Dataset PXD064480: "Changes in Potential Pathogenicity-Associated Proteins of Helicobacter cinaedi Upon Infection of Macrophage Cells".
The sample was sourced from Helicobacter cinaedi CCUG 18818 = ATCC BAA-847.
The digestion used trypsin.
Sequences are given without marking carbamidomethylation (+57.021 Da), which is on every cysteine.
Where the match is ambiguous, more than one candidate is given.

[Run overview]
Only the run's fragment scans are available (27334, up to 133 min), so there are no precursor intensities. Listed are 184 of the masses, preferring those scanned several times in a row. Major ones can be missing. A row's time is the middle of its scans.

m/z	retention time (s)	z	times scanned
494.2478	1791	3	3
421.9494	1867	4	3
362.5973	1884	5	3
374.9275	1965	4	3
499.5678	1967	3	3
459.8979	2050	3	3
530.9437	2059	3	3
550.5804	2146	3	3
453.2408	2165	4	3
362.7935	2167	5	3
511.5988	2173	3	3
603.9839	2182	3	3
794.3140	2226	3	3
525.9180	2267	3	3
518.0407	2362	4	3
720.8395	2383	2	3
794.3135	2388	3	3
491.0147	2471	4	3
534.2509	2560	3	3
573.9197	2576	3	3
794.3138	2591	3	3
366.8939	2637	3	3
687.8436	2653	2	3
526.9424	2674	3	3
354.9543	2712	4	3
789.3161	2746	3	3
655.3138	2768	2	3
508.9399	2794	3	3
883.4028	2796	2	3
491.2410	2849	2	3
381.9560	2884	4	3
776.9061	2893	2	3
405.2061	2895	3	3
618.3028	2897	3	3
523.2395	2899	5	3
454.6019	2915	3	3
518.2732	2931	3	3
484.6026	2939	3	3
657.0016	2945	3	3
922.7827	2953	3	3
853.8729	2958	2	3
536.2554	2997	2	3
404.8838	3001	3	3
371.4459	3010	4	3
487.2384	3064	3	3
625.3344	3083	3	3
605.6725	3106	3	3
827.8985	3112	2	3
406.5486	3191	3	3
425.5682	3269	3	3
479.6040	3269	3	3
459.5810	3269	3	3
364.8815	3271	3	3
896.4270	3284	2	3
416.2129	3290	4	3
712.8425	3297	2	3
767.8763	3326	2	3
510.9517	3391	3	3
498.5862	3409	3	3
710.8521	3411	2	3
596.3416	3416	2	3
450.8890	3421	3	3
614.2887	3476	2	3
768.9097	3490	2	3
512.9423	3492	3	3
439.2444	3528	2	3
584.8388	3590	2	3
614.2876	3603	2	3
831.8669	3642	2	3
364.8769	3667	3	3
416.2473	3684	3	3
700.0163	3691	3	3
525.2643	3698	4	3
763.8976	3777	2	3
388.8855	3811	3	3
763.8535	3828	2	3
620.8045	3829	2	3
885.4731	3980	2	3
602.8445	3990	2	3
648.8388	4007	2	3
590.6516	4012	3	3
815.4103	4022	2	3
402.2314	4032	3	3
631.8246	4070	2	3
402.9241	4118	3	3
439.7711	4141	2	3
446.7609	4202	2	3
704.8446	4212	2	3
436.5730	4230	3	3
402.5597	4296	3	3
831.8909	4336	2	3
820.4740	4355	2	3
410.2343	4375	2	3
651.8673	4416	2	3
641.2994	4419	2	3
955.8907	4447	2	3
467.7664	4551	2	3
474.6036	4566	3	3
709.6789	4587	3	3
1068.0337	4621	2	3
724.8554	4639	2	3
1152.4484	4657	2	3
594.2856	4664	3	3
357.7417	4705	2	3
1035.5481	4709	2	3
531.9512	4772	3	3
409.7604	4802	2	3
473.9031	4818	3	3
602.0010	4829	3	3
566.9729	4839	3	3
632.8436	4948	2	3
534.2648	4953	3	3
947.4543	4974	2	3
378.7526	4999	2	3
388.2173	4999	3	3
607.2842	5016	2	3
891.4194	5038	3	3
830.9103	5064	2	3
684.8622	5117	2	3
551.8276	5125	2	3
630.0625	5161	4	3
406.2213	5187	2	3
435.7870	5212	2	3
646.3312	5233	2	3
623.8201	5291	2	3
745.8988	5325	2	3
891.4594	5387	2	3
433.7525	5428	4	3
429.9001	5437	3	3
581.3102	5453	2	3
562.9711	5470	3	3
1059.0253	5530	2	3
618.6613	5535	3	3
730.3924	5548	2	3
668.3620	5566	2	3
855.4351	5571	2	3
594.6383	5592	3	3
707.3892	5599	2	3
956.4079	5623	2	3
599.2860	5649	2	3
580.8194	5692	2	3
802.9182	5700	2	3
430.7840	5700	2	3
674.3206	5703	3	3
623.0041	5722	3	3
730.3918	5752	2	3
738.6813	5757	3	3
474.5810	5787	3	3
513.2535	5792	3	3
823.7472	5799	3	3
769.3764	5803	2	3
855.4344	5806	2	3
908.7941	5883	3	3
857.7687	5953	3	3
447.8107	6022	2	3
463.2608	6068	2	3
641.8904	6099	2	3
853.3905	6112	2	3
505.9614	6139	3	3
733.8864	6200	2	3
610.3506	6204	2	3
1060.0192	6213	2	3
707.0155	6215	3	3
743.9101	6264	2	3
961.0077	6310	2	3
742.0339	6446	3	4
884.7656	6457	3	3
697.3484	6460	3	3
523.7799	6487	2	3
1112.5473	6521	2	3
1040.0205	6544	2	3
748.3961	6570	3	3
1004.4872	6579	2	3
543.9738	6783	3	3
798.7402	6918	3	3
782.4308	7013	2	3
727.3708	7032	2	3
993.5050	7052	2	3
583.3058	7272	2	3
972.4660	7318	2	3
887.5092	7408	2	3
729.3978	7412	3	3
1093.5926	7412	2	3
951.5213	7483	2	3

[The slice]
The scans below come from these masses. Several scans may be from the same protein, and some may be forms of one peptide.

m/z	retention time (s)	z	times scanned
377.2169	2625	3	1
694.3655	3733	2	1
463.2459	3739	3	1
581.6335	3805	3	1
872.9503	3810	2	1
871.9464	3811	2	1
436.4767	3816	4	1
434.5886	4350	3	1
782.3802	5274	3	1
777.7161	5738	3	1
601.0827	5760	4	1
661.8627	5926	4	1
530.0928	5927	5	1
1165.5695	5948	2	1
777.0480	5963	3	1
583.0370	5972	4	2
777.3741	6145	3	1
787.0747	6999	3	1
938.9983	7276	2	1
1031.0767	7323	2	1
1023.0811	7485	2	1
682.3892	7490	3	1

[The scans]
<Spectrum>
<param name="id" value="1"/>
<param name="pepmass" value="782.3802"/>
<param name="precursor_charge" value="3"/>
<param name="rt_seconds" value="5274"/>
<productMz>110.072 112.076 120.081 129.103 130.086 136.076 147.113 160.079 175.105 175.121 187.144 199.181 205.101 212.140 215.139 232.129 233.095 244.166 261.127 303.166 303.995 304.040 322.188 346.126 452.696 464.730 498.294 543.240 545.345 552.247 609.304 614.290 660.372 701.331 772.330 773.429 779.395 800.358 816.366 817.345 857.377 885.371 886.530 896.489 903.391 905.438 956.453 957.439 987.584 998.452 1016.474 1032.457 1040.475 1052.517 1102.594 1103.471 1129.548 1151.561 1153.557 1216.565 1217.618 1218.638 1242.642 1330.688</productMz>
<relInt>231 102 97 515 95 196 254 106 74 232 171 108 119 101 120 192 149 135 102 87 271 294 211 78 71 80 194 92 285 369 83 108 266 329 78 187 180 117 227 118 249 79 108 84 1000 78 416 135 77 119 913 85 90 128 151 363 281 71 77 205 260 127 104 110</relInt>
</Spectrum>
Peak labels: imm(H) 110.072; imm(Y) 136.076; y(1) 175.121; int(M(+15.99)L) 261.127; b(3) 322.188; b(10)-H2O^2+ 543.240; b(10)^2+ 552.247; y(5) 614.290; y(6) 701.331; b(7) 800.358; y(7) 816.366; b(8) 857.377; y(8)-H2O 885.371; y(8) 903.391; b(9) 956.453; y(9)-H2O 998.452; y(9) 1016.474; b(10) 1103.471; y(10) 1129.548; b(11) 1216.565; y(11) 1242.642
Best hit: LAHYGEEGVM(+15.99)LLLSDSTNSHR - very strong, 99%
From: Ribonuclease J (rnj, A0AAI8MQ03)

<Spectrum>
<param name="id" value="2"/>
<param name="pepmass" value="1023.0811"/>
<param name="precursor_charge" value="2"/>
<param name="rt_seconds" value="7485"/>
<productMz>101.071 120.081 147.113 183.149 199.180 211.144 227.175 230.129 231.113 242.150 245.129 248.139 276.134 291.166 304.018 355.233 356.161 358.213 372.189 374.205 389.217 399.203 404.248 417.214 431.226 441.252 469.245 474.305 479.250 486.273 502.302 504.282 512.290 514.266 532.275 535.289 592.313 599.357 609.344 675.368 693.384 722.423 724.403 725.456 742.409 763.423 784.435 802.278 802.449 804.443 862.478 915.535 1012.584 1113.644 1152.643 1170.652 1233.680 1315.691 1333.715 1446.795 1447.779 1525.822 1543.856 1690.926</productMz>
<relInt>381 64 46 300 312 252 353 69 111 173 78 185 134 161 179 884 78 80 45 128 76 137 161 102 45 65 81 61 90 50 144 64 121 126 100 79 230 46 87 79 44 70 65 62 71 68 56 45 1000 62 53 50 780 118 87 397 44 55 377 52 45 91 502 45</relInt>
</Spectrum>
Peak labels: imm(Q) 101.071; imm(F) 120.081; y(1) 147.113; int(PI-CO) 183.149; a(2) 199.180; int(PI) 211.144; b(2) 227.175; int(LQ) 242.150; int(FP) 245.129; int(QF-CO) 248.139; int(QF) 276.134; y(3) 291.166; b(3) 355.233; int(FPI) 358.213; int(PIY) 374.205; int(LQF) 389.217; int(PLGM) 399.203; y(4) 404.248; int(PIYG) 431.226; a(4) 474.305; int(LQFP) 486.273; b(4) 502.302; int(PLGMI) 512.290; int(PIYGT) 532.275; y(5) 535.289; y(6) 592.313; b(5) 599.357; int(PLPLGM) 609.344; y(15)-H2O^2+ 763.423; y(8)-H2O 784.435; y(8) 802.449; y(9) 915.535; y(10) 1012.584; y(12)-H2O 1152.643; y(12) 1170.652; y(13) 1333.715; y(14) 1446.795; y(15) 1543.856; y(16) 1690.926
Best hit: LLQFPIYGTPLPLGMIGSK - very strong, 99%
From: Ribonuclease J (rnj, A0AAI8MQ03)

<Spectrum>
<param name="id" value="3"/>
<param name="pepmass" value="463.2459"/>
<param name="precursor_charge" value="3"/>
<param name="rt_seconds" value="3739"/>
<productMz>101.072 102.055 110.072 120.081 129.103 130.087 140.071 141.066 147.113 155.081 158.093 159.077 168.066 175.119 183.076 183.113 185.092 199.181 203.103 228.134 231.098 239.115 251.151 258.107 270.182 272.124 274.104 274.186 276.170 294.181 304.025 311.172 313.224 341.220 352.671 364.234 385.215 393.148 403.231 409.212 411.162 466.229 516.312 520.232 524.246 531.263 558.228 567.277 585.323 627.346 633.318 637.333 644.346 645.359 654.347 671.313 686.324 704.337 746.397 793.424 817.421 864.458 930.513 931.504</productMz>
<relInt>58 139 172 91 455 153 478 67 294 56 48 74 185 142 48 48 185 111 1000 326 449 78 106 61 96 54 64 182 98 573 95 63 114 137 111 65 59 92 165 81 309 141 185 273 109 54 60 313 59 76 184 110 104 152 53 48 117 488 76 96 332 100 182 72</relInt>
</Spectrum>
Peak labels: imm(E) 102.055; imm(H) 110.072; imm(F) 120.081; y(1)-H2O 129.103; y(1)-NH3 130.087; int(TG-H2O) 141.066; y(1) 147.113; int(TG) 159.077; a(2) 203.103; int(AGV) 228.134; b(2) 231.098; int(HT) 239.115; int(IH) 251.151; int(EAG) 258.107; int(GVI) 270.182; int(TGD) 274.104; y(2)-H2O 276.170; y(2) 294.181; int(AGVI) 341.220; y(6)^2+ 352.671; int(IIH) 364.234; y(3) 409.212; int(HTGD) 411.162; y(4) 466.229; y(5) 567.277; y(6)-H2O 686.324; y(6) 704.337; y(7) 817.421; y(8) 930.513
Best hit: TEAGVIIHTGDFK - very strong, 99%
From: Ribonuclease J (rnj, A0AAI8MQ03)

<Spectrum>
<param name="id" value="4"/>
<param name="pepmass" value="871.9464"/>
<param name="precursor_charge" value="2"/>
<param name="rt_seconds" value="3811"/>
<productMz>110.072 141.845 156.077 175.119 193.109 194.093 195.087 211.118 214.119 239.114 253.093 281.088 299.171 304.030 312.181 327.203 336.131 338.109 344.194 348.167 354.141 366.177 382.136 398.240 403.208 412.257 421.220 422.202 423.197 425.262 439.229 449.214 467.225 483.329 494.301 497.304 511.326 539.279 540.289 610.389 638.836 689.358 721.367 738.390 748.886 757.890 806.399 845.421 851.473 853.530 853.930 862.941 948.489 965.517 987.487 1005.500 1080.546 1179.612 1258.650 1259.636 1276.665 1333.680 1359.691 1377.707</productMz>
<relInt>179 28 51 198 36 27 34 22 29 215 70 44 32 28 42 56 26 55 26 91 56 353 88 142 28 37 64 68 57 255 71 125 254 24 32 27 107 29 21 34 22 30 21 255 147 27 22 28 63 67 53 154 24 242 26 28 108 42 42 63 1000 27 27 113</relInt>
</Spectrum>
Peak labels: imm(H) 110.072; y(1) 175.119; int(HT-CO) 211.118; int(HT) 239.114; int(DH) 253.093; y(2) 312.181; int(DHT-H2O) 336.131; b(3)-H2O 348.167; int(DHT) 354.141; b(3) 366.177; y(3) 425.262; a(4) 439.229; b(4)-H2O 449.214; b(4) 467.225; int(PVDNL) 539.279; y(4) 540.289; y(11)^2+ 638.836; y(12)^2+ 689.358; y(6)-NH3 721.367; y(6) 738.390; y(13)-H2O^2+ 748.886; y(13)^2+ 757.890; y(14)-H2O^2+ 806.399; y(7) 851.473; p-H2O^2+ 862.941; y(8)-NH3 948.489; y(8) 965.517; b(9)-H2O 987.487; b(9) 1005.500; y(9) 1080.546; y(10) 1179.612; y(11)-H2O 1258.650; y(11)-NH3 1259.636; y(11) 1276.665; y(12)-H2O 1359.691; y(12) 1377.707
Best hit: IDHTPVDNLPTDLHR - very strong, 99%
From: Ribonuclease J (rnj, A0AAI8MQ03)

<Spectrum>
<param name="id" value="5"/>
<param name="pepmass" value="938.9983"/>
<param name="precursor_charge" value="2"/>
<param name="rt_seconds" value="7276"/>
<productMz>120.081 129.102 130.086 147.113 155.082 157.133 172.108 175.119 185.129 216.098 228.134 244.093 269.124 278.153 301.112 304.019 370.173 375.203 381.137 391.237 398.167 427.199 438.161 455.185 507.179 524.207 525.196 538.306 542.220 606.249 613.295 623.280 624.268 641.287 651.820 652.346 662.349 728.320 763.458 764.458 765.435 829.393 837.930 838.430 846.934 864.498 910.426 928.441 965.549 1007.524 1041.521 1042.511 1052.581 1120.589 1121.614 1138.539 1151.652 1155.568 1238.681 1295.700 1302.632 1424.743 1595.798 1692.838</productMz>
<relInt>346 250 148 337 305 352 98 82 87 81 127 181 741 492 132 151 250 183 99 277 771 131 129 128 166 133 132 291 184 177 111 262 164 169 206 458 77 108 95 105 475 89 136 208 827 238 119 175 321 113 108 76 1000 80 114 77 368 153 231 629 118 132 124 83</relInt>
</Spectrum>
Peak labels: imm(F) 120.081; y(1)-H2O 129.102; y(1)-NH3 130.086; y(1) 147.113; int(PG) 155.082; a(2) 157.133; b(2) 185.129; int(NE-CO) 216.098; int(LN) 228.134; int(NE) 244.093; int(PGN) 269.124; y(2) 278.153; int(GNE) 301.112; int(LNF) 375.203; y(3) 391.237; int(PGNE) 398.167; int(PGNEG) 455.185; y(4) 538.306; int(PGNEGS) 542.220; y(5) 652.346; y(6) 765.435; y(16)-H2O^2+ 837.930; y(16)-H2O^2+ isotope 838.430; y(16)^2+ 846.934; y(7) 864.498; y(8) 965.549; y(9) 1052.581; y(10) 1151.652; y(11) 1238.681; y(12) 1295.700; y(13) 1424.743; y(15) 1595.798
Best hit: AIPGNEGSVSTVLNFLMK - very strong, 99%
From: Ribonuclease J (rnj, A0AAI8MQ03)

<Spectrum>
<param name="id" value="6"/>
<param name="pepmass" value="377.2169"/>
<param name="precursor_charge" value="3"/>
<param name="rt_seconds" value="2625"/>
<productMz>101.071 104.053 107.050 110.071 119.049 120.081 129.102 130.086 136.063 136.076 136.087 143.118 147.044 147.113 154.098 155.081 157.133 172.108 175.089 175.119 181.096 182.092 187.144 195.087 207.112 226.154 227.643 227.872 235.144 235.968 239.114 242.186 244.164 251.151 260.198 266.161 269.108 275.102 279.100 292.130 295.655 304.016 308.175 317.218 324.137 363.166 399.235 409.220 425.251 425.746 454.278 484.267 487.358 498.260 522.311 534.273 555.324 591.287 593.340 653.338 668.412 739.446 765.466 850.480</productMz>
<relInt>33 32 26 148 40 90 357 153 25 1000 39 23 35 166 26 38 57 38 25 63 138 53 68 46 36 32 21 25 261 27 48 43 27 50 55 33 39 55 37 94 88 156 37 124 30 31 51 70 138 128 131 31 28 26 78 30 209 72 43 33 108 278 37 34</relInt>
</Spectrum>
Peak labels: imm(Q) 101.071; imm(H) 110.071; y(1)-H2O 129.102; y(1)-NH3 130.086; imm(Y) 136.076; y(1) 147.113; int(HG) 195.087; y(4)^2+ 227.643; a(2) 235.144; int(TH) 239.114; y(2)-H2O 242.186; y(2) 260.198; int(YQ) 292.130; int(HGL) 308.175; y(3) 317.218; int(YQA) 363.166; int(ITHG) 409.220; y(8)-H2O^2+ 425.251; y(8)-NH3^2+ 425.746; y(4) 454.278; y(5) 555.324; y(6) 668.412; y(7) 739.446; y(8)-NH3 850.480
Best hit: VYQAITHGLK - very strong, 99%
From: Ribonuclease J (rnj, A0AAI8MQ03)

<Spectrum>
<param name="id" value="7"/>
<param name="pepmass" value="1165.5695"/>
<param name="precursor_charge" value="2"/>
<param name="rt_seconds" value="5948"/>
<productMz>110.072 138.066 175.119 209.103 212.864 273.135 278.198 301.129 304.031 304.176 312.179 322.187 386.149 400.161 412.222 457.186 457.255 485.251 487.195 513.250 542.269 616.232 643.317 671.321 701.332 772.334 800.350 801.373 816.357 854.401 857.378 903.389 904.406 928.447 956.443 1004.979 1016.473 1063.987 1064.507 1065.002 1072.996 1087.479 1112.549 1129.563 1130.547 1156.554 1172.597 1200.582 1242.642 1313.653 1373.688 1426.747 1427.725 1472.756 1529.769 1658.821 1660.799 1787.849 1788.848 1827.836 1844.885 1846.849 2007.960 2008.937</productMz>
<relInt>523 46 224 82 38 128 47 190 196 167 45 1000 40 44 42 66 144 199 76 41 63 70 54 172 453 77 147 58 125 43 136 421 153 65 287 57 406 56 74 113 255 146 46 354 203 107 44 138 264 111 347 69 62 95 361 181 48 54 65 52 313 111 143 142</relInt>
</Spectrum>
Peak labels: imm(H) 110.072; y(1) 175.119; int(AH) 209.103; int(HY-CO) 273.135; int(HY) 301.129; b(3)-H2O 304.176; y(2) 312.179; b(3) 322.187; a(4) 457.255; b(4) 485.251; int(HYGE) 487.195; y(4) 513.250; b(5) 542.269; a(6) 643.317; b(6) 671.321; y(6) 701.332; b(7) 800.350; y(7) 816.357; b(8) 857.378; y(8) 903.389; a(9) 928.447; b(9) 956.443; y(9) 1016.473; y(19)-H2O^2+ 1063.987; y(19)-NH3^2+ 1064.507; y(19)-NH3^2+ isotope 1065.002; y(19)^2+ 1072.996; b(10) 1087.479; y(10)-NH3 1112.549; y(10) 1129.563; p-NH3^2+ 1156.554; b(11) 1200.582; y(11) 1242.642; b(12) 1313.653; y(12) 1373.688; b(13) 1426.747; y(13) 1472.756; y(14) 1529.769; y(15) 1658.821; y(16) 1787.849; y(16) isotope 1788.848; y(17)-NH3 1827.836; y(17) 1844.885; y(18) 2007.960
Best hit: LAHYGEEGVMLLLSDSTNSHR picked at isotope +1 - very strong, 99%
From: Ribonuclease J (rnj, A0AAI8MQ03)

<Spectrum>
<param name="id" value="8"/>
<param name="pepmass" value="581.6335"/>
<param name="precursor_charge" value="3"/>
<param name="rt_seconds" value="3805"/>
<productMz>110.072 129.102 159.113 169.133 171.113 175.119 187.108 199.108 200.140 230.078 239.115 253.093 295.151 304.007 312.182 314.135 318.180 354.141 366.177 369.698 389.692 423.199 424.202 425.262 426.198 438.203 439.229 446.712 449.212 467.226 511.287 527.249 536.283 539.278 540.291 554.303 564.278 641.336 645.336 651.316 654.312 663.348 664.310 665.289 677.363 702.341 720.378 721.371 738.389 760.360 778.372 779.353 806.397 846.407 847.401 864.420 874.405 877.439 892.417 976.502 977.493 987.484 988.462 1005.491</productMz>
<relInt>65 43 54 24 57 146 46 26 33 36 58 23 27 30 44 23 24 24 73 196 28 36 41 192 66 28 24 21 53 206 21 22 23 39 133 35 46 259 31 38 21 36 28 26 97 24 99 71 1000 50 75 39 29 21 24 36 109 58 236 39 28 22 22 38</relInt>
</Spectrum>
The same neutral mass as scan 4, in a different charge state and at about the same time. Shared peaks include scan 4's b(3), b(4), b(9), y(1), y(2), y(3), y(4) and y(6).
Peak labels: imm(H) 110.072; int(TP-CO) 171.113; y(1) 175.119; int(TP) 199.108; int(DN) 230.078; int(HT) 239.115; int(DH) 253.093; y(2)-NH3 295.151; y(2) 312.182; int(PTD) 314.135; int(DHT) 354.141; b(3) 366.177; y(6)^2+ 369.698; b(7)^2+ 389.692; y(3) 425.262; int(PVDN) 426.198; b(8)-NH3^2+ 438.203; a(4) 439.229; b(8)^2+ 446.712; b(4)-H2O 449.212; b(4) 467.226; a(5) 536.283; y(4) 540.291; b(5) 564.278; y(5) 641.336; b(6)-H2O 645.336; b(6) 663.348; y(6)-H2O 720.378; y(6)-NH3 721.371; y(6) 738.389; b(7)-H2O 760.360; b(7) 778.372; y(14)-H2O^2+ 806.397; a(8) 864.420; b(8)-H2O 874.405; b(8) 892.417; b(9)-H2O 987.484; b(9) 1005.491
Best hit: IDHTPVDNLPTDLHR - very strong, 99%
From: Ribonuclease J (rnj, A0AAI8MQ03)

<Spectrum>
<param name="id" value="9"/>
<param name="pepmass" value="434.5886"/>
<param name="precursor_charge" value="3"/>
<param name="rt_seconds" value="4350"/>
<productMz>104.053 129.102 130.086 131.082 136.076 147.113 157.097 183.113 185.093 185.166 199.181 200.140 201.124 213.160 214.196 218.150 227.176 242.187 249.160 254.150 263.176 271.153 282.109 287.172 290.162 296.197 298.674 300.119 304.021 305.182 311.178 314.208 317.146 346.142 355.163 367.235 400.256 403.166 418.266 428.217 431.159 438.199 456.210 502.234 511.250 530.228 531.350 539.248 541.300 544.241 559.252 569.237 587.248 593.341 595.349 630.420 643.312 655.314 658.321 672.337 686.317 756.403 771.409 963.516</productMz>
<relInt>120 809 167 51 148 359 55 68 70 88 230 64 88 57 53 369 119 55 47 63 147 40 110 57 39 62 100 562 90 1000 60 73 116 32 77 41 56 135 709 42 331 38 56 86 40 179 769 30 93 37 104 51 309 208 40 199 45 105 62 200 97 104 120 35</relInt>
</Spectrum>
Peak labels: imm(M) 104.053; y(1)-H2O 129.102; y(1)-NH3 130.086; y(1) 147.113; int(PS-CO) 157.097; int(PS) 185.093; int(VI-CO) 185.166; int(II-CO) 199.181; y(2)-H2O 200.140; y(2)-NH3 201.124; int(VI) 213.160; y(2) 218.150; int(II) 227.176; b(2) 242.187; b(5)^2+ 271.153; int(PSD-H2O) 282.109; y(3)-H2O 287.172; int(IIS-H2O) 296.197; int(PSD) 300.119; y(3) 305.182; int(IIS) 314.208; int(DMV) 346.142; y(4)-H2O 400.256; y(4) 418.266; int(KPSD) 428.217; int(PSDM) 431.159; int(PSDMV) 530.228; y(5) 531.350; b(5) 541.300; y(6) 630.420; int(PSDMVI) 643.312; b(6)-NH3 655.314; b(6) 672.337; b(7) 771.409; y(9) 963.516
Best hit: IKPSDMVIISAK - very strong, 99%
From: Ribonuclease J (rnj, A0AAI8MQ03)

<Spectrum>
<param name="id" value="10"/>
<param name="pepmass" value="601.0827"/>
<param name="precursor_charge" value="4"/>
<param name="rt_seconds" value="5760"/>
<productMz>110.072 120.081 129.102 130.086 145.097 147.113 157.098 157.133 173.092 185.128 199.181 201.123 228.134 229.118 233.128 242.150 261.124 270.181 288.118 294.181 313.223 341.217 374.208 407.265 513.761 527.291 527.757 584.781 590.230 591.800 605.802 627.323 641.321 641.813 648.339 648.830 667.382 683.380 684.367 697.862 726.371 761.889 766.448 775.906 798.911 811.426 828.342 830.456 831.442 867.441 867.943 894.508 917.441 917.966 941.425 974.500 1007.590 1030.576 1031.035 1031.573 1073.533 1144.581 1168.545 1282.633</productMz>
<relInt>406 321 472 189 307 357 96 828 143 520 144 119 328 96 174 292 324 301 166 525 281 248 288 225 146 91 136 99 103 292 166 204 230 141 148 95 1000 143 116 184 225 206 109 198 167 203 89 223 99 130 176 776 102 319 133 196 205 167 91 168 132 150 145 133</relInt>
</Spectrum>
Peak labels: imm(H) 110.072; imm(F) 120.081; y(1)-H2O 129.102; y(1)-NH3 130.086; y(1) 147.113; int(GV) 157.098; a(2) 157.133; b(2) 185.128; int(AGV) 228.134; int(PY-CO) 233.128; b(3) 242.150; int(PY) 261.124; int(GVI) 270.181; y(2) 294.181; a(4) 313.223; b(4) 341.217; int(PYL) 374.208; y(3) 407.265; y(5) 667.382; b(13)^2+ 697.862; y(6) 766.448; y(14)^2+ 798.911; y(15)^2+ 867.441; y(15)^2+ isotope 867.943; y(8) 894.508; y(16)^2+ 917.966; y(17)^2+ 974.500; y(9) 1007.590
Best hit: IAGVIITHAHEDHIGAVPYLFK - very strong, 99%
From: Ribonuclease J (rnj, A0AAI8MQ03)

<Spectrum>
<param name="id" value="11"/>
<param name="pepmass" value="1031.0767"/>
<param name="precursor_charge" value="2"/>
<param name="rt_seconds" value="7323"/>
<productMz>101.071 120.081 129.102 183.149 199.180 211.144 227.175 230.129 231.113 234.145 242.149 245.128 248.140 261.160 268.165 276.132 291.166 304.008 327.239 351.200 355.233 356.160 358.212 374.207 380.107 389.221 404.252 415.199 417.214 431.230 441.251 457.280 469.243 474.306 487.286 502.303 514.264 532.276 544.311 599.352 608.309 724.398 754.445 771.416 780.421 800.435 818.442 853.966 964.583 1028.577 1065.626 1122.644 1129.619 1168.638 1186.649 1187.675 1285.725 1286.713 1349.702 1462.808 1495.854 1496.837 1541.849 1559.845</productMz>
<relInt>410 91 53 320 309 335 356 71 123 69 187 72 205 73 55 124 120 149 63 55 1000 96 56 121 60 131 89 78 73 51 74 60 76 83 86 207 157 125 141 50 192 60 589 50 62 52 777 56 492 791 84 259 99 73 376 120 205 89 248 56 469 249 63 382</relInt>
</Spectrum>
Against scan 2, this peptide measures about 15.99 Da heavier. The peaks in common include scan 2's b(2), b(3), b(4), b(5), y(3) and y(4). Shifted by that mass: that scan's y(6) to 608.309, y(8) to 818.442, y(10) to 1028.577, y(12) to 1186.649, y(13) to 1349.702.
Peak labels: imm(Q) 101.071; imm(F) 120.081; y(1)-H2O 129.102; int(PI-CO) 183.149; a(2) 199.180; int(PI) 211.144; b(2) 227.175; y(2) 234.145; int(LQ) 242.149; int(FP) 245.128; int(QF-CO) 248.140; int(PLG) 268.165; int(QF) 276.132; y(3) 291.166; a(3) 327.239; b(3) 355.233; int(FPI) 358.212; int(PIY) 374.207; y(4) 404.252; int(PLGM(+15.99)) 415.199; int(PIYG) 431.230; a(4) 474.306; y(5)-CH4SO 487.286; b(4) 502.303; int(PIYGT) 532.276; y(6)-CH4SO 544.311; b(5) 599.352; y(6) 608.309; y(8)-CH4SO 754.445; y(15)-H2O^2+ 771.416; y(15)^2+ 780.421; y(8)-H2O 800.435; y(8) 818.442; y(16)^2+ 853.966; y(10)-CH4SO 964.583; y(10) 1028.577; y(11)-CH4SO 1065.626; y(12)-CH4SO 1122.644; y(11) 1129.619; y(12)-H2O 1168.638; y(12) 1186.649; y(13) 1349.702; y(14) 1462.808; y(15)-CH4SO 1495.854; y(15)-H2O 1541.849; y(15) 1559.845
Best hit: LLQFPIYGTPLPLGM(+15.99)IGSK - very strong, 99%
From: Ribonuclease J (rnj, A0AAI8MQ03)

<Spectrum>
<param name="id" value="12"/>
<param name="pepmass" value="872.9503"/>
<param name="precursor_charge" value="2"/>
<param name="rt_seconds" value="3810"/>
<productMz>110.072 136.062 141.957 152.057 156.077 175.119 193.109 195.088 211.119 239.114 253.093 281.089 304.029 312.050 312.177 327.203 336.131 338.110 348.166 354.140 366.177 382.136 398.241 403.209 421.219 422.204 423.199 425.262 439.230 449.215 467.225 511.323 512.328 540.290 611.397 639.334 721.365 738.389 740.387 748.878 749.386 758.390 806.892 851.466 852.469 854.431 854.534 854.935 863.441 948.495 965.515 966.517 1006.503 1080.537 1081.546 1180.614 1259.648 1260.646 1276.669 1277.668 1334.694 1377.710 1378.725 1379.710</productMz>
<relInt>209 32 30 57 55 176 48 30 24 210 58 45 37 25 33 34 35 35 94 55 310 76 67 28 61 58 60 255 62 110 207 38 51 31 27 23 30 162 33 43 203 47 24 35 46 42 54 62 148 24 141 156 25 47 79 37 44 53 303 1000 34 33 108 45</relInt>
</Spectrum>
Peak labels: imm(H) 110.072; y(1) 175.119; int(HT-CO) 211.119; int(HT) 239.114; int(DH) 253.093; y(2) 312.177; int(DHT-H2O) 336.131; b(3)-H2O 348.166; int(DHT) 354.140; b(3) 366.177; y(3) 425.262; a(4) 439.230; b(4)-H2O 449.215; b(4) 467.225; y(4) 540.290; y(6)-NH3 721.365; y(6) 738.389; y(13)-H2O^2+ 748.878; y(13)-H2O^2+ isotope 749.386; y(14)-NH3^2+ 806.892; y(7) 851.466; y(7) isotope 852.469; y(8)-NH3 948.495; y(8) 965.515; y(8) isotope 966.517; y(9) 1080.537; y(9) isotope 1081.546; y(11)-NH3 1259.648; y(11)-NH3 isotope 1260.646; y(11) 1276.669; y(11) isotope 1277.668; y(12) 1377.710; y(12) isotope 1378.725
Best hit: IDHTPVDNLPTDLHR picked at isotope +2 - very strong, 99%
From: Ribonuclease J (rnj, A0AAI8MQ03)

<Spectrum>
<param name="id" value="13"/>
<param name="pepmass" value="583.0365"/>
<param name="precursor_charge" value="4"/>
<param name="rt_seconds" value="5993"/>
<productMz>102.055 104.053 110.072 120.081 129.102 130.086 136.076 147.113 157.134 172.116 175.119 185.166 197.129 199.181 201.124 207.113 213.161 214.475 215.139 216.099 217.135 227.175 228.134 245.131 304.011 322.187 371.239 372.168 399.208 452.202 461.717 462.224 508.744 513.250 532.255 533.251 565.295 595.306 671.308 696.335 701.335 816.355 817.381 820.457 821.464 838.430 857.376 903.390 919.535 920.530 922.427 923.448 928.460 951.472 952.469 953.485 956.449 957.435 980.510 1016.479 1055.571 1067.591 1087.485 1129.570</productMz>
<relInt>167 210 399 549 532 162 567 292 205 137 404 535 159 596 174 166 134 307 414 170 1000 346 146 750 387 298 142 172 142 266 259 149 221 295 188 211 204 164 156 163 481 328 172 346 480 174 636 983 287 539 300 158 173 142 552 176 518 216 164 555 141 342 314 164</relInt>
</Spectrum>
Relative to scan 1, the neutral mass is about 16.00 Da lighter. Recurring here: scan 1's b(8), b(9), y(1), y(6), y(7), y(8), y(9) and y(10). Shifted by that mass: that scan's b(10) to 1087.485.
Peak labels: imm(E) 102.055; imm(M) 104.053; imm(H) 110.072; imm(Y) 136.076; a(2) 157.134; y(1) 175.119; b(3) 322.187; int(AHY) 372.168; y(3) 399.208; y(8)^2+ 452.202; y(9)^2+ 508.744; y(4) 513.250; b(6) 671.308; y(6) 701.335; y(7) 816.355; b(8) 857.376; y(8) 903.390; b(9) 956.449; b(18)-NH3^2+ 957.435; y(9) 1016.479; b(10) 1087.485; y(10) 1129.570
Best hit: LAHYGEEGVMLLLSDSTNSHR - very strong, 99%
From: Ribonuclease J (rnj, A0AAI8MQ03)

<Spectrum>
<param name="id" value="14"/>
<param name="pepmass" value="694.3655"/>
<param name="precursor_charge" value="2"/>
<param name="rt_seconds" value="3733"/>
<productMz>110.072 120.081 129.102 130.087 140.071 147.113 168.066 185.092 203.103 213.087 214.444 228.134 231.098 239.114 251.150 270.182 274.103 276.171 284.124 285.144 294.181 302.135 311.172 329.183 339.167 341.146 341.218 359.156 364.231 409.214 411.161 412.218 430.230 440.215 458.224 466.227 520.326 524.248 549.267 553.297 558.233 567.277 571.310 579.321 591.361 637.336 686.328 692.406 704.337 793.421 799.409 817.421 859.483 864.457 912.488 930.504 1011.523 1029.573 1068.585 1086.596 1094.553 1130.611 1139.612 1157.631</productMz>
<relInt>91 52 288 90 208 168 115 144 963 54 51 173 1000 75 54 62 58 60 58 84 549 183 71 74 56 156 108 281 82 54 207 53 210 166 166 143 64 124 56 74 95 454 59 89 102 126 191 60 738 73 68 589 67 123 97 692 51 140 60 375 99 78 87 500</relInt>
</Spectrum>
The same neutral mass as scan 3, at another charge and at about the same time. The peaks in common include that scan's b(2), y(1), y(2), y(4), y(5), y(6), y(7) and y(8).
Peak labels: imm(H) 110.072; imm(F) 120.081; y(1)-H2O 129.102; y(1)-NH3 130.087; y(1) 147.113; a(2) 203.103; b(2)-H2O 213.087; int(AGV) 228.134; b(2) 231.098; int(HT) 239.114; int(IH) 251.150; int(GVI) 270.182; int(TGD) 274.103; y(2)-H2O 276.171; b(3)-H2O 284.124; y(2) 294.181; b(3) 302.135; b(4)-H2O 341.146; int(AGVI) 341.218; b(4) 359.156; int(IIH) 364.231; int(HTGD) 411.161; a(5) 430.230; b(5)-H2O 440.215; b(5) 458.224; y(4) 466.227; y(5)-H2O 549.267; b(6)-H2O 553.297; y(5) 567.277; b(6) 571.310; y(11)^2+ 579.321; y(6)-H2O 686.328; y(6) 704.337; y(7)-H2O 799.409; y(7) 817.421; y(8)-H2O 912.488; y(8) 930.504; y(9) 1029.573; y(10)-H2O 1068.585; y(10) 1086.596; b(11) 1094.553; y(11)-H2O 1139.612; y(11) 1157.631
Best hit: TEAGVIIHTGDFK - very strong, 99%
From: Ribonuclease J (rnj, A0AAI8MQ03)

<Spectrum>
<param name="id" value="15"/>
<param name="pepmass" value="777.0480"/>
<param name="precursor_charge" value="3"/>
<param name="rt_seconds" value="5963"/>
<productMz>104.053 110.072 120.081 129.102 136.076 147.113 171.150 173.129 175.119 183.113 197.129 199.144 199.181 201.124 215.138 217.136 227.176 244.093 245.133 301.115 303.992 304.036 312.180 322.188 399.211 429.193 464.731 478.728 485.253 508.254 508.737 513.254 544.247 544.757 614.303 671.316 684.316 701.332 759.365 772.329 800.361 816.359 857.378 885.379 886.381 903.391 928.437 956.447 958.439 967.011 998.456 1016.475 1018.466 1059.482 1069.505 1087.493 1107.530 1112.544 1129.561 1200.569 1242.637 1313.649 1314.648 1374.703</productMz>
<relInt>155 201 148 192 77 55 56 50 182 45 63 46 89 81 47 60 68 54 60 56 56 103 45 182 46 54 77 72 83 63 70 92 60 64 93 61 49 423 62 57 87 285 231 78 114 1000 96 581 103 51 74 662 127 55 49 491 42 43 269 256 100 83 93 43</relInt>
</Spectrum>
The same neutral mass as scan 13, in a different charge state. Shared peaks include scan 13's y(3), y(4), y(6), y(7), y(8), y(9), y(9)^2+ and y(10).
Peak labels: imm(M) 104.053; imm(H) 110.072; imm(Y) 136.076; int(LS-CO) 173.129; y(1) 175.119; int(LS-H2O) 183.113; int(LL-CO) 199.181; int(LS) 201.124; int(ML-CO) 217.136; int(LL) 227.176; int(ML) 245.133; y(2) 312.180; b(3) 322.188; y(3) 399.211; b(8)^2+ 429.193; b(9)^2+ 478.728; b(4) 485.253; y(9)^2+ 508.737; y(4) 513.254; b(10)^2+ 544.247; y(5) 614.303; b(6) 671.316; y(6) 701.332; b(7) 800.361; y(7) 816.359; b(8) 857.378; y(8)-H2O 885.379; y(8) 903.391; b(9) 956.447; y(9)-H2O 998.456; y(9) 1016.475; b(20)-NH3^2+ 1069.505; b(10) 1087.493; y(10)-NH3 1112.544; y(10) 1129.561; b(11) 1200.569; y(11) 1242.637; b(12) 1313.649; b(12) isotope 1314.648
Best hit: LAHYGEEGVMLLLSDSTNSHR - very strong, 99%
From: Ribonuclease J (rnj, A0AAI8MQ03)

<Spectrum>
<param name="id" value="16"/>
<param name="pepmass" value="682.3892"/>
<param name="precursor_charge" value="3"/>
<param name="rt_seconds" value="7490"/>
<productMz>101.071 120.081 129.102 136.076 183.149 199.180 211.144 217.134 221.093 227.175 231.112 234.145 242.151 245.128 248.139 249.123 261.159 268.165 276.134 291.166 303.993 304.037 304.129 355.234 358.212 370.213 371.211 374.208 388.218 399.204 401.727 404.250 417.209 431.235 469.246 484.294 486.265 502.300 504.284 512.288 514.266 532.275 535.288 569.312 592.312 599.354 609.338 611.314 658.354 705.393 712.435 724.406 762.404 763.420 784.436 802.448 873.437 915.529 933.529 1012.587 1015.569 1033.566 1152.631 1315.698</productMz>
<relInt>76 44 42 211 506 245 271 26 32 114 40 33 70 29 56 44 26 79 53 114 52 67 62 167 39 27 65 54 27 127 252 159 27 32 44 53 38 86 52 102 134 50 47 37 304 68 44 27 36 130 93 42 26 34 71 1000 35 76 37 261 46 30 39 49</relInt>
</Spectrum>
The same neutral mass as scan 2, in a different charge state and at about the same time. Shared peaks include that scan's b(5), y(3), y(4), y(5), y(6), y(8), y(9) and y(10).
Peak labels: imm(Q) 101.071; imm(F) 120.081; y(1)-H2O 129.102; imm(Y) 136.076; int(PI-CO) 183.149; a(2) 199.180; int(PI) 211.144; int(FP-CO) 217.134; int(YG) 221.093; b(2) 227.175; y(2) 234.145; int(LQ) 242.151; int(FP) 245.128; int(QF-CO) 248.139; int(PLG) 268.165; int(QF) 276.134; y(3) 291.166; b(3) 355.234; int(FPI) 358.212; int(PIY) 374.208; int(PLGM) 399.204; y(8)^2+ 401.727; y(4) 404.250; b(4)-H2O 484.294; b(4) 502.300; int(PLGMI) 512.288; int(PIYGT) 532.275; y(5) 535.288; int(PLGMIG) 569.312; y(6) 592.312; b(5) 599.354; int(PLPLGM) 609.338; y(13)-H2O^2+ 658.354; y(7) 705.393; b(6) 712.435; y(15)-H2O^2+ 763.420; y(8)-H2O 784.436; y(8) 802.448; y(9) 915.529; y(10) 1012.587; b(9)-H2O 1015.569; b(9) 1033.566; y(12)-H2O 1152.631; y(13)-H2O 1315.698
Best hit: LLQFPIYGTPLPLGMIGSK - very strong, 99%
From: Ribonuclease J (rnj, A0AAI8MQ03)

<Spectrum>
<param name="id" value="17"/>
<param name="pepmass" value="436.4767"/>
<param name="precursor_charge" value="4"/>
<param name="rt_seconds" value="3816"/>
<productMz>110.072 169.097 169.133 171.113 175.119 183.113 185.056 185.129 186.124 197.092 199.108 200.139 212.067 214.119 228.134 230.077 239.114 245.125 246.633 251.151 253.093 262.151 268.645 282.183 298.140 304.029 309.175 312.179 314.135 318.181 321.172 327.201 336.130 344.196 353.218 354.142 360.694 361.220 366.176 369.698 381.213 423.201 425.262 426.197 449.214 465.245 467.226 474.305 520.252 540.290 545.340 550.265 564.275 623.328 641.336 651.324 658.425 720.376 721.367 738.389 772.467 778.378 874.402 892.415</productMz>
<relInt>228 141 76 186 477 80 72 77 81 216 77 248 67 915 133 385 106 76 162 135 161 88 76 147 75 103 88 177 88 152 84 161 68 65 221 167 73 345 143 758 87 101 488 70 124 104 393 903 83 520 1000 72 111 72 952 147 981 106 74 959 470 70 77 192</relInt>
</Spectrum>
Same neutral mass as scan 4, in a different charge state and at about the same time. Shared peaks include that scan's b(3), b(4), y(1), y(2), y(3), y(4) and y(6).
Peak labels: imm(H) 110.072; y(1) 175.119; y(2) 312.179; int(PTD) 314.135; y(5)^2+ 321.172; int(DHT-H2O) 336.130; int(DHT) 354.142; y(6)-H2O^2+ 360.694; b(3) 366.176; y(6)^2+ 369.698; y(3) 425.262; int(PVDN) 426.197; b(4)-H2O 449.214; b(4) 467.226; y(4) 540.290; b(5) 564.275; y(5)-H2O 623.328; y(5) 641.336; y(6)-H2O 720.376; y(6)-NH3 721.367; y(6) 738.389; b(7) 778.378; b(8)-H2O 874.402; b(8) 892.415
Best hit: IDHTPVDNLPTDLHR - very strong, 99%
From: Ribonuclease J (rnj, A0AAI8MQ03)
Probably mixed in: VNLAIVSR, 2+, precursor 436.27. Ions: b(2) 214.119; y(2) 262.151; b(3) 327.201; y(3) 361.220; y(4) 474.305; y(5) 545.340; y(6) 658.425; y(7) 772.467

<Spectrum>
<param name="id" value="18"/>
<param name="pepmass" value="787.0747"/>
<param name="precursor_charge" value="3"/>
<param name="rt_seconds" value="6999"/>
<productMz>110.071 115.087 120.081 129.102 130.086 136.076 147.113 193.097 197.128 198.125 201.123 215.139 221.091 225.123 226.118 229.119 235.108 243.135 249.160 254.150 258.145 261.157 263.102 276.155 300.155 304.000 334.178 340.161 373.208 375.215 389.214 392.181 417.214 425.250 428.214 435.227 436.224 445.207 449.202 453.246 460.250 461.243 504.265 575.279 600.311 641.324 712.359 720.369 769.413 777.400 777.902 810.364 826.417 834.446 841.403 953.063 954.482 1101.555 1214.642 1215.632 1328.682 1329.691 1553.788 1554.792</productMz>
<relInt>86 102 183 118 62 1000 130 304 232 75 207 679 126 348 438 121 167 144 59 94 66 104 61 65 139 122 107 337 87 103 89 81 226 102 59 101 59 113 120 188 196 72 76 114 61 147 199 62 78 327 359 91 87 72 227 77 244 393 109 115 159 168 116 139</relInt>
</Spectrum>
Peak labels: imm(H) 110.071; imm(F) 120.081; y(1)-H2O 129.102; y(1)-NH3 130.086; imm(Y) 136.076; y(1) 147.113; int(GY-CO) 193.097; int(PQ-CO) 198.125; int(ID-CO) 201.123; a(2) 215.139; int(GY) 221.091; b(2)-H2O 225.123; int(PQ) 226.118; int(ID) 229.119; b(2) 243.135; y(2)-H2O 258.145; int(IF) 261.157; y(2) 276.155; b(3) 300.155; int(LGY) 334.178; int(PQN) 340.161; int(YID) 392.181; b(4)-H2O 445.207; int(GYID) 449.202; int(LPQN) 453.246; y(4) 504.265; int(PQNIF) 600.311; y(5) 641.324; y(6) 712.359; y(13)^2+ 777.400; y(13)^2+ isotope 777.902; y(7) 841.403; y(8) 954.482; y(9) 1101.555; y(10) 1214.642; y(11) 1328.682; y(11) isotope 1329.691; y(13) 1553.788; y(13) isotope 1554.792
Best hit: ELGYIDLPQNIFIEAHEVEK picked at isotope +2 - very strong, 99%
From: Ribonuclease J (rnj, A0AAI8MQ03)

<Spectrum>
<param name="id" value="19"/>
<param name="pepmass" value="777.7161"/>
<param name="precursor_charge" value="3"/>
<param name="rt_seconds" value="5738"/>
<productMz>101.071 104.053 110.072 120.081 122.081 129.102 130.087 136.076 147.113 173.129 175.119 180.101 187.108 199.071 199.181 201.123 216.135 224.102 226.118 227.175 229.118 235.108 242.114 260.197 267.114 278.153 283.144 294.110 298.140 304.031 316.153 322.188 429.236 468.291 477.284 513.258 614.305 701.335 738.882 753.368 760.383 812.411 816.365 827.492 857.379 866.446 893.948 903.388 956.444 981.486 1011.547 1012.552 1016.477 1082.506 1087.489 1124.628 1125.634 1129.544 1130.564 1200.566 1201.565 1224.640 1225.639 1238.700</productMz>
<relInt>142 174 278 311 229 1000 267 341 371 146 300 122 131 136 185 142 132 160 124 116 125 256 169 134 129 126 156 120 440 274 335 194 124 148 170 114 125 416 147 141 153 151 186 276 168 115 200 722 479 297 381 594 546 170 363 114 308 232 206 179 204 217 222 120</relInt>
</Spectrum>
Peak labels: imm(M) 104.053; imm(H) 110.072; imm(Y) 136.076; y(1) 175.119; int(LSD-H2O) 298.140; int(LSD) 316.153; b(3) 322.188; int(LLSD) 429.236; y(4) 513.258; y(5) 614.305; y(6) 701.335; y(7) 816.365; b(8) 857.379; y(8) 903.388; b(9) 956.444; y(9) 1016.477; b(10) 1087.489; y(10) 1129.544; b(11) 1200.566; b(11) isotope 1201.565; y(11)-H2O 1224.640; y(11)-NH3 1225.639
Best hit: LAHYGEEGVMLLLSDSTNSHR picked at isotope +2 - very strong, 99%
From: Ribonuclease J (rnj, A0AAI8MQ03)

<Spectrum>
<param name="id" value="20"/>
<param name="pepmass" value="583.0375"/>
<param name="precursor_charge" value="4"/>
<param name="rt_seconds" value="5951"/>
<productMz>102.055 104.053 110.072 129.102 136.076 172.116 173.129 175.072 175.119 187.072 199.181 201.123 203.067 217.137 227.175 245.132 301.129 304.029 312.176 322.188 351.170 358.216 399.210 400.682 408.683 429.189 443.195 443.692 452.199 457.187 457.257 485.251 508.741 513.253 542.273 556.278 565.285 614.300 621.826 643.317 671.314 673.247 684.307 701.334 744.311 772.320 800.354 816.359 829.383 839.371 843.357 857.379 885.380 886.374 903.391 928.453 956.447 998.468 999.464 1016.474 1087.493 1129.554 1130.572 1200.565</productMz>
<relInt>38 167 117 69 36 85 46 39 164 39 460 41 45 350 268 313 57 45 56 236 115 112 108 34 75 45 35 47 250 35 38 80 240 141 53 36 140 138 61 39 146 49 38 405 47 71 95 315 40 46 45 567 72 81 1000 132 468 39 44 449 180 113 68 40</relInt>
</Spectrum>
The same neutral mass as scan 15, in a different charge state and at about the same time. Recurring here: scan 15's y(4), y(5), y(6), y(7), y(8), y(9), y(9)^2+ and y(10).
Peak labels: imm(E) 102.055; imm(M) 104.053; imm(H) 110.072; imm(Y) 136.076; int(LS-CO) 173.129; int(SD-CO) 175.072; y(1) 175.119; int(GE) 187.072; int(LL-CO) 199.181; int(LS) 201.123; int(SD) 203.067; int(ML-CO) 217.137; int(LL) 227.175; int(ML) 245.132; int(HY) 301.129; y(2) 312.176; b(3) 322.188; y(6)^2+ 351.170; int(MLL) 358.216; y(3) 399.210; b(7)^2+ 400.682; y(7)^2+ 408.683; b(8)^2+ 429.189; y(8)-H2O^2+ 443.195; y(8)^2+ 452.199; a(4) 457.257; b(4) 485.251; y(9)^2+ 508.741; y(4) 513.253; b(5) 542.273; y(10)-H2O^2+ 556.278; y(10)^2+ 565.285; y(5) 614.300; y(11)^2+ 621.826; a(6) 643.317; b(6) 671.314; y(6)-NH3 684.307; y(6) 701.334; b(7) 800.354; y(7) 816.359; a(8) 829.383; b(8)-H2O 839.371; b(8) 857.379; y(8)-H2O 885.380; y(8) 903.391; a(9) 928.453; b(9) 956.447; y(9)-H2O 998.468; y(9)-H2O isotope 999.464; y(9) 1016.474; b(10) 1087.493; y(10) 1129.554; b(11) 1200.565
Best hit: LAHYGEEGVMLLLSDSTNSHR - very strong, 99%
From: Ribonuclease J (rnj, A0AAI8MQ03)

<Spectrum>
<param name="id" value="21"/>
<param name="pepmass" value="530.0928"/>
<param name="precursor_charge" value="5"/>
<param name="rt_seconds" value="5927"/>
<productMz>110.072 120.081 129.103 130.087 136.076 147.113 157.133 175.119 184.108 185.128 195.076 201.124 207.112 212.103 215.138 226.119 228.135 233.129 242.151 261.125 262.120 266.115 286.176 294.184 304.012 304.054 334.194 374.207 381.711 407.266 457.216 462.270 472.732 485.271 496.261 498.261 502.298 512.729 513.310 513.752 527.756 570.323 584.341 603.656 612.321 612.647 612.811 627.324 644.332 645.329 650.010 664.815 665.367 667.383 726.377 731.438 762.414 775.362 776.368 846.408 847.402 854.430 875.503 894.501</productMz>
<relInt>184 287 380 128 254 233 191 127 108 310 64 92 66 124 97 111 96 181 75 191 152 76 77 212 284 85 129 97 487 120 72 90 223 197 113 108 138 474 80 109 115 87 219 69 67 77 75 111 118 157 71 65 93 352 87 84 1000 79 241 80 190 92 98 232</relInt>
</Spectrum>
Peak labels: imm(H) 110.072; imm(F) 120.081; y(1)-H2O 129.103; y(1)-NH3 130.087; imm(Y) 136.076; y(1) 147.113; b(2)-H2O 226.119; int(AGV) 228.135; int(IAG) 242.151; y(2) 294.184; y(5)^2+ 334.194; int(PYL) 374.207; y(3) 407.266; b(5) 485.271; y(4) 570.323; b(6) 584.341; y(16)^3+ 612.321; y(17)^3+ 650.010; y(5) 667.383; y(8) 894.501
Best hit: DKIAGVIITHAHEDHIGAVPYLFK picked at isotope +2 - strong, 90%
From: Ribonuclease J (rnj, A0AAI8MQ03)

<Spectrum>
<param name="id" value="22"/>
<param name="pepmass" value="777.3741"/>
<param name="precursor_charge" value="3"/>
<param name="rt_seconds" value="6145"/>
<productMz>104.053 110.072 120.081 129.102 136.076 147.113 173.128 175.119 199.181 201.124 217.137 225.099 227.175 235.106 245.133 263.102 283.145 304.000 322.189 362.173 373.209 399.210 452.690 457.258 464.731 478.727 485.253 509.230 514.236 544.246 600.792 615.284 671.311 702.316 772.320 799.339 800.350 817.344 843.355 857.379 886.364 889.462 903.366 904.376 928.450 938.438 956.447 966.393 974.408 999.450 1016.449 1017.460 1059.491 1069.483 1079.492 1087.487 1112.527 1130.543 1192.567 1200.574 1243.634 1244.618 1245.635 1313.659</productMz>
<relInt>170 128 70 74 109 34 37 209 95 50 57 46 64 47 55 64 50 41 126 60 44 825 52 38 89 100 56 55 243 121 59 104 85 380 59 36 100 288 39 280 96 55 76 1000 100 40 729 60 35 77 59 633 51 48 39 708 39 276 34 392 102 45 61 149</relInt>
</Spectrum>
Against scan 15, the neutral mass is about 0.98 Da heavier. Shared peaks include scan 15's b(9), b(9)^2+, b(10), b(10)^2+, b(11), b(12), y(1) and y(3). Shifted by that mass: that scan's y(4) to 514.236, y(5) to 615.284, y(6) to 702.316, y(7) to 817.344, y(8) to 904.376.
Peak labels: imm(M) 104.053; imm(H) 110.072; imm(Y) 136.076; int(LS-CO) 173.128; y(1) 175.119; int(LL-CO) 199.181; int(LS) 201.124; int(ML-CO) 217.137; int(SH) 225.099; int(LL) 227.175; int(ML) 245.133; b(3) 322.189; y(3) 399.210; y(8)^2+ 452.690; a(4) 457.258; b(9)^2+ 478.727; b(4) 485.253; y(9)^2+ 509.230; y(4) 514.236; b(10)^2+ 544.246; b(11)^2+ 600.792; y(5) 615.284; b(6) 671.311; y(6) 702.316; y(7)-H2O 799.339; b(7) 800.350; y(7) 817.344; b(8) 857.379; y(8)-H2O 886.364; y(8) 904.376; a(9) 928.450; b(9)-H2O 938.438; b(9) 956.447; y(9)-H2O 999.450; y(9) 1017.460; a(10) 1059.491; b(10)-H2O 1069.483; b(10) 1087.487; y(10)-H2O 1112.527; y(10) 1130.543; b(11) 1200.574; y(11) 1243.634; b(12) 1313.659
Best hit: LAHYGEEGVMLLLSDSTN(+0.98)SHR - very strong, 99%
From: Ribonuclease J (rnj, A0AAI8MQ03)

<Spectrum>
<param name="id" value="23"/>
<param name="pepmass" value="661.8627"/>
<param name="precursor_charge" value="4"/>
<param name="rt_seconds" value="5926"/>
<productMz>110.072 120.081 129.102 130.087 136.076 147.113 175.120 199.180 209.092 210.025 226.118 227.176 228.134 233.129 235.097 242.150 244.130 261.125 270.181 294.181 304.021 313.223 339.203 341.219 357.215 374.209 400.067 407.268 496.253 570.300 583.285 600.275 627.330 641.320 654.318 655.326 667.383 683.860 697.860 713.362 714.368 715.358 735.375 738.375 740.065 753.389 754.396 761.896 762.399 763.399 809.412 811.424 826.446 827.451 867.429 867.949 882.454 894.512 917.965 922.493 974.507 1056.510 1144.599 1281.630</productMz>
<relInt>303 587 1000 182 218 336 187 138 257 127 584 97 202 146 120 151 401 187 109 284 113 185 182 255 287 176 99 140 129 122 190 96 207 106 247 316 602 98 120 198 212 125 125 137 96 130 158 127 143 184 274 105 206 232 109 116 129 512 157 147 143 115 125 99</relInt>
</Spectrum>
Against scan 10, the neutral mass is about 243.12 Da heavier. Recurring here: scan 10's y(1), y(2), y(3), y(5), y(8), y(15)^2+, y(16)^2+ and y(17)^2+.
Peak labels: imm(H) 110.072; imm(F) 120.081; y(1)-H2O 129.102; y(1)-NH3 130.087; imm(Y) 136.076; y(1) 147.113; int(II-CO) 199.180; b(2)-H2O 226.118; int(II) 227.176; int(AGV) 228.134; int(PY-CO) 233.129; int(IAG) 242.150; b(2) 244.130; int(PY) 261.125; int(GVI) 270.181; y(2) 294.181; int(KIA) 313.223; b(3)-H2O 339.203; int(IAGV) 341.219; b(3) 357.215; int(PYL) 374.209; y(3) 407.268; y(5) 667.383; y(13)-H2O^2+ 754.396; y(13)^2+ 763.399; y(15)^2+ 867.429; y(8) 894.512; y(16)^2+ 917.965; y(17)^2+ 974.507; y(21)^2+ 1144.599
Best hit: DKIAGVIITHAHEDHIGAVPYLFK - strong, 90%
From: Ribonuclease J (rnj, A0AAI8MQ03)

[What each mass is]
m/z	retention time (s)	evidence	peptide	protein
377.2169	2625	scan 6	VYQAITHGLK	rnj
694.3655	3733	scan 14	TEAGVIIHTGDFK	rnj
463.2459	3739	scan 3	TEAGVIIHTGDFK	rnj
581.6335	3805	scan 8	IDHTPVDNLPTDLHR	rnj
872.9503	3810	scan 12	IDHTPVDNLPTDLHR picked at isotope +2	rnj
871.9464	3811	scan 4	IDHTPVDNLPTDLHR	rnj
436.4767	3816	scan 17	IDHTPVDNLPTDLHR	rnj
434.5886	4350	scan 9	IKPSDMVIISAK	rnj
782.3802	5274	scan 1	LAHYGEEGVM(+15.99)LLLSDSTNSHR	rnj
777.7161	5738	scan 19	LAHYGEEGVMLLLSDSTNSHR picked at isotope +2	rnj
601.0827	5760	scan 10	IAGVIITHAHEDHIGAVPYLFK	rnj
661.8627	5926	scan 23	DKIAGVIITHAHEDHIGAVPYLFK	rnj
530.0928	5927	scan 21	DKIAGVIITHAHEDHIGAVPYLFK picked at isotope +2	rnj
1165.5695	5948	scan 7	LAHYGEEGVMLLLSDSTNSHR picked at isotope +1	rnj
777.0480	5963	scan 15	LAHYGEEGVMLLLSDSTNSHR	rnj
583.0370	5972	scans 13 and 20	LAHYGEEGVMLLLSDSTNSHR	rnj
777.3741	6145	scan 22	LAHYGEEGVMLLLSDSTN(+0.98)SHR	rnj
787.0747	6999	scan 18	ELGYIDLPQNIFIEAHEVEK picked at isotope +2	rnj
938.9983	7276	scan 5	AIPGNEGSVSTVLNFLMK	rnj
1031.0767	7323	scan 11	LLQFPIYGTPLPLGM(+15.99)IGSK	rnj
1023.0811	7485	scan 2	LLQFPIYGTPLPLGMIGSK	rnj
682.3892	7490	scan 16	LLQFPIYGTPLPLGMIGSK	rnj

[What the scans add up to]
- Scans 1, 2, 3, 4, 5, 6, 7, 8, 9, 10, 11, 12, 13, 14, 15, 16, 17, 18, 19, 20, 21, 22 and 23: 10 peptides of Ribonuclease J (rnj, A0AAI8MQ03). These scans cover residues 223-265, 313-361, 398-407, 428-447 and 481-510 of its 712 residues.